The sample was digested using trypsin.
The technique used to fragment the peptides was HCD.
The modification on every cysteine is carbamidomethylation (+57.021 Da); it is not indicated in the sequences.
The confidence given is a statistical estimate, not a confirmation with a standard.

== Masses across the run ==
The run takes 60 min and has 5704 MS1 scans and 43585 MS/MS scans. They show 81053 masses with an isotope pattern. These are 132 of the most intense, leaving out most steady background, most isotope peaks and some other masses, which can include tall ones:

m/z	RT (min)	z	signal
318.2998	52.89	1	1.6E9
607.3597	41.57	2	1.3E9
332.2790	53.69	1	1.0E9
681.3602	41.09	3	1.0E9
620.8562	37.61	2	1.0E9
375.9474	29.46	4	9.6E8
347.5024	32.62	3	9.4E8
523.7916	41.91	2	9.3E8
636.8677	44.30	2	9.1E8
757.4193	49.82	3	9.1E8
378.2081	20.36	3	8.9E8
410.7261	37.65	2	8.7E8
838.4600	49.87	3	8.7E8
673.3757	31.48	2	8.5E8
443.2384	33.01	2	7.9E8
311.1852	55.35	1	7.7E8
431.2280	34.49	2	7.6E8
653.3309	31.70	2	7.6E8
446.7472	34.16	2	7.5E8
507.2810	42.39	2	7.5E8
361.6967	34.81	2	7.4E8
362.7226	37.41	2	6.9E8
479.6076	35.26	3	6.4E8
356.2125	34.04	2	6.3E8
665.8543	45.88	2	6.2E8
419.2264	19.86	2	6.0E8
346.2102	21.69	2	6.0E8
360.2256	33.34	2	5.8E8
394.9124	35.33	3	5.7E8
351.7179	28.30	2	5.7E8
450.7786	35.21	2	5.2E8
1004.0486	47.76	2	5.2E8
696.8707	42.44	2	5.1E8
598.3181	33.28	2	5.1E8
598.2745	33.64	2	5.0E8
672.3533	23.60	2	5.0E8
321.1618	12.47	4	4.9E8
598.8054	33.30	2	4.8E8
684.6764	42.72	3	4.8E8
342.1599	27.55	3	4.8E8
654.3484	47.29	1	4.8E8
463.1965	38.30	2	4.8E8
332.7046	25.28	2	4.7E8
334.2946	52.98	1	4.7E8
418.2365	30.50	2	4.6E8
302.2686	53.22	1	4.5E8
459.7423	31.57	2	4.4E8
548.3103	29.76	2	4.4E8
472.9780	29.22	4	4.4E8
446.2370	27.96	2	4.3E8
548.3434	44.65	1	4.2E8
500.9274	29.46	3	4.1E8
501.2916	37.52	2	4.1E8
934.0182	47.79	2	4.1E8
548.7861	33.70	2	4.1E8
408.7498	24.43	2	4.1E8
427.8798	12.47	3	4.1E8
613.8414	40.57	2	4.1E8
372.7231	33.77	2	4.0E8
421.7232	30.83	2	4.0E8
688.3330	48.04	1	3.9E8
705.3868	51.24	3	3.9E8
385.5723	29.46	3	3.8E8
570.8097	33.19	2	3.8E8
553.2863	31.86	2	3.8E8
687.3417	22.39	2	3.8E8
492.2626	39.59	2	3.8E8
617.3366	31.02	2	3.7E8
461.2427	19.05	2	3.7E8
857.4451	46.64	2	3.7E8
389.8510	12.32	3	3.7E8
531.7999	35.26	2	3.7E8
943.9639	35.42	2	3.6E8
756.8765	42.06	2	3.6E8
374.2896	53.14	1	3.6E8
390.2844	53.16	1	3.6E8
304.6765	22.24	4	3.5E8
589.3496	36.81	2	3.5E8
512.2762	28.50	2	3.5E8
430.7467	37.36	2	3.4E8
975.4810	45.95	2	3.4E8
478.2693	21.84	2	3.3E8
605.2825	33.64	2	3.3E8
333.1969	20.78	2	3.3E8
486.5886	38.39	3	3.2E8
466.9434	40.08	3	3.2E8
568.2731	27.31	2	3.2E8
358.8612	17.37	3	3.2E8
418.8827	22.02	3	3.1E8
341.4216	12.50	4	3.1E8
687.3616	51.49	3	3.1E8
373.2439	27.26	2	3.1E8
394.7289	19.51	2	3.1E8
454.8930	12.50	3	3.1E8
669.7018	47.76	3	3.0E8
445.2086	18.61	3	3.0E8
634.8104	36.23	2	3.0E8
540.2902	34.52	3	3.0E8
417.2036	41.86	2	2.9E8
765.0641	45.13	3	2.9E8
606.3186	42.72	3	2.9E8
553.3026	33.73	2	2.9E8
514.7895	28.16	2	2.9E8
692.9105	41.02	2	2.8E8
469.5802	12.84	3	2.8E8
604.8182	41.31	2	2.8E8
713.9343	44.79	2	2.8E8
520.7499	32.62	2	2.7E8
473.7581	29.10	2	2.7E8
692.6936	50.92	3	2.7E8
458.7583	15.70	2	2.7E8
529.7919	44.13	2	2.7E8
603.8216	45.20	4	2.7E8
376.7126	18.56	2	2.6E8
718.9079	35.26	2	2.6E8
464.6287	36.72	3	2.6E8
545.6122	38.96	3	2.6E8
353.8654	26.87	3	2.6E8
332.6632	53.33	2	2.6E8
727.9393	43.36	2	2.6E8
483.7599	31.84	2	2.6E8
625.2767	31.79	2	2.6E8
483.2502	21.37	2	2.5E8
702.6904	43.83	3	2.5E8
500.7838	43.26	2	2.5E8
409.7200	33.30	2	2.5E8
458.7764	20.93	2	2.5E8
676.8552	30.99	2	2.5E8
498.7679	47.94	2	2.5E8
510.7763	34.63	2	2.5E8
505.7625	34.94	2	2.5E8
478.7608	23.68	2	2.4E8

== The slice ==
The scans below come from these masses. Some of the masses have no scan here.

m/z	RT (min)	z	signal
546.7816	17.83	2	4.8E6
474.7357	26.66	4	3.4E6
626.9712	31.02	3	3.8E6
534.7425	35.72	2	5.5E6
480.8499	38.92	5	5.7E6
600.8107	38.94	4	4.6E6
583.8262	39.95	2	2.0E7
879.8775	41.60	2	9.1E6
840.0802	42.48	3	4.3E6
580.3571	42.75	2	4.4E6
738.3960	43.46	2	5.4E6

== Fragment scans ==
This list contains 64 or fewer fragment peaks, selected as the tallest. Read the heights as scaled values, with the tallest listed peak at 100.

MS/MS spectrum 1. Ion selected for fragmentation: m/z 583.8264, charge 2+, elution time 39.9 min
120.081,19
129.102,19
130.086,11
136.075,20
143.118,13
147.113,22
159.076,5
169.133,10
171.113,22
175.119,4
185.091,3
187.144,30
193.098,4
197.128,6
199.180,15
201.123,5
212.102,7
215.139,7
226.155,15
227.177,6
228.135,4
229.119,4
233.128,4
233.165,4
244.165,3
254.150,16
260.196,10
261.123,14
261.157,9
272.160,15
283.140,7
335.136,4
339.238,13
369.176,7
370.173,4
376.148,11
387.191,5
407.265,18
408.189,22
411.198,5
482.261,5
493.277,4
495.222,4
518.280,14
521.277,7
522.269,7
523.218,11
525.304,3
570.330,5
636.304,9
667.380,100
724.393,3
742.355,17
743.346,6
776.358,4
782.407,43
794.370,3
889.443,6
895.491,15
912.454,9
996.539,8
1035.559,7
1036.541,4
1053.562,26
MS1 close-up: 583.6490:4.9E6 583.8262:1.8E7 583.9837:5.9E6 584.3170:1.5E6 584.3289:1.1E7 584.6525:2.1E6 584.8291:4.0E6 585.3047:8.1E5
Annotation:
| m/z | ion |
|---|---|
| 147.113 | y1 |
| 260.196 | y2 |
| 407.265 | y3 |
| 570.330 | y4 |
| 667.380 | y5 |
| 782.407 | y6 |
| 895.491 | y7 |
| 996.539 | y8 |
| 1053.562 | y9 |
| 171.113 | b2 |
| 272.160 | b3 |
| 129.102 | y1-H2O |
| 130.086 | y1-NH3 |
| 1035.559 | y9-H2O |
| 1036.541 | y9-NH3 |
| 518.280 | y9-H2O(2+) |
| 254.150 | b3-H2O |
| 482.261 | b5-H2O |
| 889.443 | b8-H2O |
| 143.118 | a2 |
| 244.165 | a3 |
| 159.076 | internal GT |
| 187.144 | internal TI-CO |
| 197.128 | internal TI-H2O |
| 201.123 | internal ID-CO |
| 215.139 | internal TI |
| 229.119 | internal ID |
| 233.128 | internal PY-CO |
| 233.165 | internal FI-CO |
| 261.123 | internal PY |
| 261.157 | internal FI |
| 376.148 | internal DPY |
| 408.189 | internal PYF |
| 521.277 | internal PYFI |
| 523.218 | internal DPYF |
| 120.081 | immonium F |
| 136.075 | immonium Y |
Peptide call: LGTIDPYFIK (0.99)

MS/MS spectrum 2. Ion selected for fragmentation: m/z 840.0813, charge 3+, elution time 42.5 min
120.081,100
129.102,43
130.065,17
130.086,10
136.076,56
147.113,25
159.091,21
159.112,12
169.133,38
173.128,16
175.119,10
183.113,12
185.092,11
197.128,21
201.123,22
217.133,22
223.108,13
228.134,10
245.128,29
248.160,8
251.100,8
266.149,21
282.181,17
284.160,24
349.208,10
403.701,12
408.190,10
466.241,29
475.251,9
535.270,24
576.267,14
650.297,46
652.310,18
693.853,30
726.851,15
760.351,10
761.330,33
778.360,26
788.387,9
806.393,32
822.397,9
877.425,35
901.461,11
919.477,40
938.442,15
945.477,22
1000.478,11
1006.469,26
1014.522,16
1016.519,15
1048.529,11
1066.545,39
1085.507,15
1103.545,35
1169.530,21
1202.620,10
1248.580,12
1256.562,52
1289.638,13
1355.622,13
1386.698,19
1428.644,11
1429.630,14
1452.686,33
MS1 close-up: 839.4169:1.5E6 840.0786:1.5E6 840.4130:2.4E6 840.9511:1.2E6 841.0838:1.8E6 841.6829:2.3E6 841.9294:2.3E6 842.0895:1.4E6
Annotation:
| m/z | ion |
|---|---|
| 147.113 | y1 |
| 248.160 | y2 |
| 349.208 | y3 |
| 535.270 | y5 |
| 778.360 | y7 |
| 877.425 | y8 |
| 1006.469 | y9 |
| 1169.530 | y10 |
| 1256.562 | y11 |
| 1355.622 | y12 |
| 1452.686 | y13 |
| 726.851 | y13(2+) |
| 228.134 | b2 |
| 466.241 | b4 |
| 806.393 | b7 |
| 403.701 | b7(2+) |
| 919.477 | b8 |
| 1066.545 | b9 |
| 1085.507 | b19(2+) |
| 129.102 | y1-H2O |
| 130.086 | y1-NH3 |
| 760.351 | y7-H2O |
| 761.330 | y7-NH3 |
| 576.267 | y10-H2O(2+) |
| 788.387 | b7-H2O |
| 901.461 | b8-H2O |
| 1048.529 | b9-H2O |
| 169.133 | internal PV-CO |
| 197.128 | internal PV |
| 217.133 | internal FP-CO |
| 223.108 | internal SY-CO |
| 245.128 | internal FP |
| 251.100 | internal SY |
| 266.149 | internal PVS-H2O |
| 284.160 | internal PVS |
| 120.081 | immonium F |
| 136.076 | immonium Y |
| 159.091 | immonium W |
Peptide call: INHTPGWIFPVSYEVENGETTK (0.99)

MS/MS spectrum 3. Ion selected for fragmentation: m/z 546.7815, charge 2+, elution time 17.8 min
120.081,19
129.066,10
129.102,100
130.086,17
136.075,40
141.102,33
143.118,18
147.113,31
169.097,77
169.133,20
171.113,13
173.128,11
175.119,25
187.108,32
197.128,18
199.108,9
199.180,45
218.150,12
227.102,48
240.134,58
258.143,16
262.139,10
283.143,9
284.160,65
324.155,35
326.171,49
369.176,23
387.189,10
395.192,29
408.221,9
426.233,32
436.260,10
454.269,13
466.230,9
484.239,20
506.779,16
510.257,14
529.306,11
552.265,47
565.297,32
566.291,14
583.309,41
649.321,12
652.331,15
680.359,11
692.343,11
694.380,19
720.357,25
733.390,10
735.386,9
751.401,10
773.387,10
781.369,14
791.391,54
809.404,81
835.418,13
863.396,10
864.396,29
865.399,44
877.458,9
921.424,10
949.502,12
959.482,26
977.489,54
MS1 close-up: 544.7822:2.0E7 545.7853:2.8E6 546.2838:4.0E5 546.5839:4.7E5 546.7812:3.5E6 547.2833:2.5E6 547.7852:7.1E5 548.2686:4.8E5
Annotation:
| m/z | ion |
|---|---|
| 187.108 | y2 |
| 284.160 | y3 |
| 510.257 | y5 |
| 835.418 | y8 |
| 258.143 | b2 |
| 454.269 | b4 |
| 583.309 | b5 |
| 680.359 | b6 |
| 809.404 | b7 |
| 977.489 | b9 |
| 169.097 | y2-H2O |
| 395.192 | y4-H2O |
| 720.357 | y7-H2O |
| 240.134 | b2-H2O |
| 436.260 | b4-H2O |
| 565.297 | b5-H2O |
| 791.391 | b7-H2O |
| 959.482 | b9-H2O |
| 949.502 | a9 |
| 324.155 | internal PEP |
| 326.171 | internal PVE |
| 552.265 | internal PVEPE |
| 649.321 | internal PVEPEP |
Peptide call: EKPVEPEPAP (0.99)

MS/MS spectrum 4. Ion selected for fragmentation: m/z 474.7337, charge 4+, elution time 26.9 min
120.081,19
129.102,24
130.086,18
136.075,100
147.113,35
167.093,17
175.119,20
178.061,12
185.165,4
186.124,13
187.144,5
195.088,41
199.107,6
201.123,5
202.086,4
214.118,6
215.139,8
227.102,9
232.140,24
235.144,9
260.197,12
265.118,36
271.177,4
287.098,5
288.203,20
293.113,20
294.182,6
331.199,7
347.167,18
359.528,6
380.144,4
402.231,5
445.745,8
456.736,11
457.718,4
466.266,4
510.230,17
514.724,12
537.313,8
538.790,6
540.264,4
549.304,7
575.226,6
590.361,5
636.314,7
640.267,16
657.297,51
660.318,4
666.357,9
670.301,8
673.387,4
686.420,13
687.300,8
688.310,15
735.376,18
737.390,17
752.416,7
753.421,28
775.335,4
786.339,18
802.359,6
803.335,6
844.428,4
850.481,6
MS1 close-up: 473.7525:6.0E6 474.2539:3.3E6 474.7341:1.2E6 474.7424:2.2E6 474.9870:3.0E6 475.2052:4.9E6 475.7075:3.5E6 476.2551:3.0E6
Annotation:
| m/z | ion |
|---|---|
| 175.119 | y1 |
| 537.313 | y4 |
| 666.357 | y5 |
| 737.390 | y6 |
| 850.481 | y7 |
| 538.790 | y9(2+) |
| 359.528 | y9(3+) |
| 657.297 | b6 |
| 640.267 | b6-NH3 |
| 802.359 | b7-H2O |
| 803.335 | b7-NH3 |
| 514.724 | b9-H2O(2+) |
| 540.264 | internal PEIAE |
| 136.075 | immonium Y |
Peptide call: QADREGYPEIAEAYKR (0.90)

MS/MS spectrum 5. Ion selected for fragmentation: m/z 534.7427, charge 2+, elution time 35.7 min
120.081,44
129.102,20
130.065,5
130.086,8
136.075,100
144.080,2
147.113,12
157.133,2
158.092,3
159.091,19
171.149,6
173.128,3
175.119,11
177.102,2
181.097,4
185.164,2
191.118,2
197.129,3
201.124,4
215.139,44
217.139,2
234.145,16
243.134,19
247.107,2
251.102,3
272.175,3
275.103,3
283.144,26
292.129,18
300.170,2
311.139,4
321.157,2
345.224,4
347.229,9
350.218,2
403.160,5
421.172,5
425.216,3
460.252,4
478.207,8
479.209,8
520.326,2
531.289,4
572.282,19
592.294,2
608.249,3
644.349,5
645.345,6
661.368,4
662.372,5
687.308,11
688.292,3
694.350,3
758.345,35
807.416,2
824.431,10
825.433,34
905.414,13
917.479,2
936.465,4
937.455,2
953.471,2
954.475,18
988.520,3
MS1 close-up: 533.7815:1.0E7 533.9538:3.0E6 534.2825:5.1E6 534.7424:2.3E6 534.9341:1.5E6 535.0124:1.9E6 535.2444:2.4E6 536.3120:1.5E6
Annotation:
| m/z | ion |
|---|---|
| 175.119 | y1 |
| 425.216 | y3 |
| 572.282 | y4 |
| 687.308 | y5 |
| 758.345 | y6 |
| 905.414 | y7 |
| 311.139 | b2 |
| 158.092 | y1-NH3 |
| 321.157 | y2-NH3 |
| 283.144 | a2 |
| 251.102 | internal SY |
| 421.172 | internal ADFS |
| 120.081 | immonium F |
| 136.075 | immonium Y |
Peptide call: YFADFSYR (0.95)

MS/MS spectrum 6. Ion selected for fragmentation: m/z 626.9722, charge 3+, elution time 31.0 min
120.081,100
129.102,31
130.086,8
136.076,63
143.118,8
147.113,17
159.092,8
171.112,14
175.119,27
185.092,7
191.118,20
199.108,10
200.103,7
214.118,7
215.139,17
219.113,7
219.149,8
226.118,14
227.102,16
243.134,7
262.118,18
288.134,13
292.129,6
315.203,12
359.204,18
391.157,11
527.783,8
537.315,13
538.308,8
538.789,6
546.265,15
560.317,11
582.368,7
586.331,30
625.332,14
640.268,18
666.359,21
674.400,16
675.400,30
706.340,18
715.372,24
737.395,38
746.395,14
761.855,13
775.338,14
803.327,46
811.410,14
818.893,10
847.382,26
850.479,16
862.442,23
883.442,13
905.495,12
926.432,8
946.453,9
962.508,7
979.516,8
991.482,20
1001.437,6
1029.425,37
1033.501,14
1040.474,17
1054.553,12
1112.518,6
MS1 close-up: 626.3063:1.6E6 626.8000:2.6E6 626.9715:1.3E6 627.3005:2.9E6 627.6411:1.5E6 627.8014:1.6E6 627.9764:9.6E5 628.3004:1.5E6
Relative to scan 4, the neutral mass is about 17.01 Da lighter. The peaks in common include scan 4's y1, y4, y5, y6, y7 and y9(2+).
Annotation:
| m/z | ion |
|---|---|
| 175.119 | y1 |
| 537.315 | y4 |
| 666.359 | y5 |
| 737.395 | y6 |
| 850.479 | y7 |
| 979.516 | y8 |
| 538.789 | y9(2+) |
| 292.129 | b5(2+) |
| 640.268 | b6 |
| 803.327 | b7 |
| 1029.425 | b9 |
| 962.508 | y8-NH3 |
| 775.338 | a7 |
| 1001.437 | a9 |
| 136.076 | immonium Y |
Peptide call: (-17.03)-QADREGYPEIAEAYKR (0.99)

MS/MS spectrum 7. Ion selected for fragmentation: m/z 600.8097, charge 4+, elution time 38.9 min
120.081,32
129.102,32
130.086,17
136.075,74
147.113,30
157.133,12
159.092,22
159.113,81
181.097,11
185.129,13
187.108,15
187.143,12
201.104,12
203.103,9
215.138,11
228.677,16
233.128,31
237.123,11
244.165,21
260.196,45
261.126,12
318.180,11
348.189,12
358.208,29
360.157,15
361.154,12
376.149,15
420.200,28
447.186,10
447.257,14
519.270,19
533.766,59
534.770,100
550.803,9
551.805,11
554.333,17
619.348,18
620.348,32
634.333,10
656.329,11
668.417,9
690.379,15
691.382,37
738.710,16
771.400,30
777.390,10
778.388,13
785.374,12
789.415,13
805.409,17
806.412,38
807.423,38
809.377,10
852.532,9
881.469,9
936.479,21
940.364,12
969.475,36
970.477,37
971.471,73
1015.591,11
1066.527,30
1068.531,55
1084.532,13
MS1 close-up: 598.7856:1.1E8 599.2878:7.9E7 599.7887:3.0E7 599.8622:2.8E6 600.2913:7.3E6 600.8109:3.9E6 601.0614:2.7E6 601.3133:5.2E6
Annotation:
| m/z | ion |
|---|---|
| 420.200 | y4 |
| 519.270 | y5 |
| 656.329 | y6 |
| 785.374 | y7 |
| 1084.532 | y9 |
| 881.469 | y15(2+) |
| 738.710 | y19(3+) |
| 187.108 | b2 |
| 1066.527 | y9-H2O |
| 533.766 | y9-H2O(2+) |
| 159.113 | a2 |
| 159.092 | immonium W |
Peptide call: SVDSIHKELGHILWEHVGMGR (0.90)

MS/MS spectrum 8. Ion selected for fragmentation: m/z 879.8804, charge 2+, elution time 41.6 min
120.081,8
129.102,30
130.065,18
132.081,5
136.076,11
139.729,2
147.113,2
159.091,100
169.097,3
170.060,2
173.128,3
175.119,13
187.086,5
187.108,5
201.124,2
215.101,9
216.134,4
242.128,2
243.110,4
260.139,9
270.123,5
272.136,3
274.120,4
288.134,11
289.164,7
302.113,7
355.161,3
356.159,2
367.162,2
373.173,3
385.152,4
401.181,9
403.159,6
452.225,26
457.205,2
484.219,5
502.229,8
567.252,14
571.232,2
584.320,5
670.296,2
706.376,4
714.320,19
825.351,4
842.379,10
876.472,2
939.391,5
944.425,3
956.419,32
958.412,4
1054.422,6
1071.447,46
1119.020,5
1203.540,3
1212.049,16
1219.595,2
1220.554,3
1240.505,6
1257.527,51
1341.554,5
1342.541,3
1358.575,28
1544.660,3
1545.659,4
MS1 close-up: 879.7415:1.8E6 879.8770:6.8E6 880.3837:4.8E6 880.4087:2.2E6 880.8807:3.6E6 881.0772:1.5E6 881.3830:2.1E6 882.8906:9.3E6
Annotation:
| m/z | ion |
|---|---|
| 175.119 | y1 |
| 289.164 | y2 |
| 452.225 | y3 |
| 567.252 | y4 |
| 714.320 | y5 |
| 842.379 | y6 |
| 956.419 | y7 |
| 1071.447 | y8 |
| 1257.527 | y9 |
| 1358.575 | y10 |
| 1544.660 | y11 |
| 215.101 | b2 |
| 401.181 | b3 |
| 502.229 | b4 |
| 272.136 | y2-NH3 |
| 825.351 | y6-NH3 |
| 939.391 | y7-NH3 |
| 1054.422 | y8-NH3 |
| 1240.505 | y9-NH3 |
| 1341.554 | y10-NH3 |
| 484.219 | b4-H2O |
| 670.296 | b5-H2O |
| 187.108 | a2 |
| 243.110 | internal NQ |
| 260.139 | internal WT-CO |
| 270.123 | internal WT-H2O |
| 274.120 | internal DW-CO |
| 288.134 | internal WT |
| 302.113 | internal DW |
| 385.152 | internal DWT-H2O |
| 403.159 | internal DWT |
| 120.081 | immonium F |
| 136.076 | immonium Y |
| 159.091 | immonium W |
| 1545.659 | y11+i |
Peptide call: VDWTWDNQFDYNR (0.99)

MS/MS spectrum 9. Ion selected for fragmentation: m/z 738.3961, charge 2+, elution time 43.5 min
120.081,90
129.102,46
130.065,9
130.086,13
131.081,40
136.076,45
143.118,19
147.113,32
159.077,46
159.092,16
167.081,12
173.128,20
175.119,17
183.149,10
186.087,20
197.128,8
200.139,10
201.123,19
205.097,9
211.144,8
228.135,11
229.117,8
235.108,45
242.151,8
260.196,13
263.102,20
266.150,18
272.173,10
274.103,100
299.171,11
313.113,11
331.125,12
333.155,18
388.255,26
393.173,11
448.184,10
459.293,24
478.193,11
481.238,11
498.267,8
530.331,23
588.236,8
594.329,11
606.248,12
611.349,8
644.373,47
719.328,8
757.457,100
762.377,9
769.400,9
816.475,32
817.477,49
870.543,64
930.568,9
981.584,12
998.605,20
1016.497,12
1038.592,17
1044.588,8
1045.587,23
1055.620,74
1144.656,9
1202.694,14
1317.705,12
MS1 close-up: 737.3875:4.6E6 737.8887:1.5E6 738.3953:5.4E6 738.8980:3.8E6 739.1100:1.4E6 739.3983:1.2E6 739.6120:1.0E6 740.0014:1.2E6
Annotation:
| m/z | ion |
|---|---|
| 147.113 | y1 |
| 260.196 | y2 |
| 388.255 | y4 |
| 459.293 | y5 |
| 530.331 | y6 |
| 644.373 | y7 |
| 757.457 | y8 |
| 870.543 | y9 |
| 998.605 | y10 |
| 1055.620 | y11 |
| 1202.694 | y12 |
| 1317.705 | y13 |
| 159.077 | b2 |
| 274.103 | b3 |
| 478.193 | b5 |
| 606.248 | b6 |
| 719.328 | b7 |
| 129.102 | y1-H2O |
| 130.086 | y1-NH3 |
| 1038.592 | y11-NH3 |
| 588.236 | b6-H2O |
| 131.081 | a2 |
| 186.087 | internal GQ |
| 200.139 | internal LN-CO |
| 205.097 | internal FG |
| 228.135 | internal LN |
| 235.108 | internal DF-CO |
| 242.151 | internal QI |
| 263.102 | internal DF |
| 299.171 | internal GQI |
| 333.155 | internal FGQ |
| 448.184 | internal DFGQ |
| 120.081 | immonium F |
Peptide call: SADFGQILNAAGALK (0.99)

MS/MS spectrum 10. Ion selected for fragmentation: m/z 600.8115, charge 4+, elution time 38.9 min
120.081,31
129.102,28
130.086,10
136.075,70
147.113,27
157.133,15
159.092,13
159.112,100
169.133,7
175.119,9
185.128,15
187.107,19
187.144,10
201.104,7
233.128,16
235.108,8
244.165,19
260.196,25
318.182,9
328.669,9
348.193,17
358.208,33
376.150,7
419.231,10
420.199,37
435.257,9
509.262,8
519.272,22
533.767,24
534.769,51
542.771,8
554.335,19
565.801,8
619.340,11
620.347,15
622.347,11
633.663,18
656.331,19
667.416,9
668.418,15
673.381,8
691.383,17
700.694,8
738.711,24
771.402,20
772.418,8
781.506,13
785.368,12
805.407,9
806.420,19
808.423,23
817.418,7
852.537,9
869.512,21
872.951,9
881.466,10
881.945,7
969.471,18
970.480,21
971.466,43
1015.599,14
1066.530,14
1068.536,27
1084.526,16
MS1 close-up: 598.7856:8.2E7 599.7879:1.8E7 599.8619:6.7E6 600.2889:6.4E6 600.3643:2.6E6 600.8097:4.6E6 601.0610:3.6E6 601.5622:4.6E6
Same precursor as scan 7 and at about the same time. Shared peaks include that scan's b2, y4, y5, y6, y7, y9, y15(2+) and y19(3+).
Annotation:
| m/z | ion |
|---|---|
| 175.119 | y1 |
| 420.199 | y4 |
| 519.272 | y5 |
| 656.331 | y6 |
| 328.669 | y6(2+) |
| 785.368 | y7 |
| 971.466 | y8 |
| 1084.526 | y9 |
| 542.771 | y9(2+) |
| 817.418 | y14(2+) |
| 881.466 | y15(2+) |
| 633.663 | y16(3+) |
| 738.711 | y19(3+) |
| 187.107 | b2 |
| 808.423 | b14(2+) |
| 872.951 | b15(2+) |
| 1066.530 | y9-H2O |
| 533.767 | y9-H2O(2+) |
| 159.112 | a2 |
| 159.092 | immonium W |
Peptide call: SVDSIHKELGHILWEHVGMGR (0.99)

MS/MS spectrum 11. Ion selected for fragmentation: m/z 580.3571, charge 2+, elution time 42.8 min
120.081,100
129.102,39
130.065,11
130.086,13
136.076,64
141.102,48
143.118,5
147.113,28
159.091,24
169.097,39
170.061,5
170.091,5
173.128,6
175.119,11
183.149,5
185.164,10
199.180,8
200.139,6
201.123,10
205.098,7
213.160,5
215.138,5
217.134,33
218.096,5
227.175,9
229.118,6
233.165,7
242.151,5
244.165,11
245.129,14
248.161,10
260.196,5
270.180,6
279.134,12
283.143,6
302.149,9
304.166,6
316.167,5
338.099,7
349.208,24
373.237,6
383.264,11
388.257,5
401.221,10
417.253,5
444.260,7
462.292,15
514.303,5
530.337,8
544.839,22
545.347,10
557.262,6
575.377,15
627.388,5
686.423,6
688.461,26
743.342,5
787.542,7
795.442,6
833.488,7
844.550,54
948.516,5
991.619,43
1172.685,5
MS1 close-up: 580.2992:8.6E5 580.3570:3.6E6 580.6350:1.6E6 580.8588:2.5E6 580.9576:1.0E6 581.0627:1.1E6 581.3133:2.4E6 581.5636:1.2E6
Annotation:
| m/z | ion |
|---|---|
| 147.113 | y1 |
| 248.161 | y2 |
| 349.208 | y3 |
| 462.292 | y4 |
| 575.377 | y5 |
| 688.461 | y6 |
| 844.550 | y8 |
| 991.619 | y9 |
| 544.839 | y10(2+) |
| 169.097 | b2 |
| 316.167 | b3 |
| 129.102 | y1-H2O |
| 130.086 | y1-NH3 |
| 141.102 | a2 |
| 185.164 | internal VI-CO |
| 199.180 | internal IL-CO |
| 205.098 | internal FG |
| 213.160 | internal VI |
| 215.138 | internal IT |
| 217.134 | internal PF-CO |
| 227.175 | internal IL |
| 245.129 | internal PF |
| 270.180 | internal GVI |
| 302.149 | internal PFG |
| 304.166 | internal FGV |
| 383.264 | internal GVIL |
| 401.221 | internal PFGV |
| 417.253 | internal FGVI |
| 514.303 | internal PFGVI |
| 627.388 | internal PFGVIL |
| 120.081 | immonium F |
Peptide call: APFGVILITTK (0.99)

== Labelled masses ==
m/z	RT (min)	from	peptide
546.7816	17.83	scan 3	EKPVEPEPAP
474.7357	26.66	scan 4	QADREGYPEIAEAYKR
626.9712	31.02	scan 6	(-17.03)-QADREGYPEIAEAYKR
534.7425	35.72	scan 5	YFADFSYR
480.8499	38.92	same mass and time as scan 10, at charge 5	SVDSIHKELGHILWEHVGMGR
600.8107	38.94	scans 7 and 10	SVDSIHKELGHILWEHVGMGR
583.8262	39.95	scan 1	LGTIDPYFIK
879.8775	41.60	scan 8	VDWTWDNQFDYNR
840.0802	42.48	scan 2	INHTPGWIFPVSYEVENGETTK
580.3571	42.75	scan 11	APFGVILITTK
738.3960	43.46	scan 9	SADFGQILNAAGALK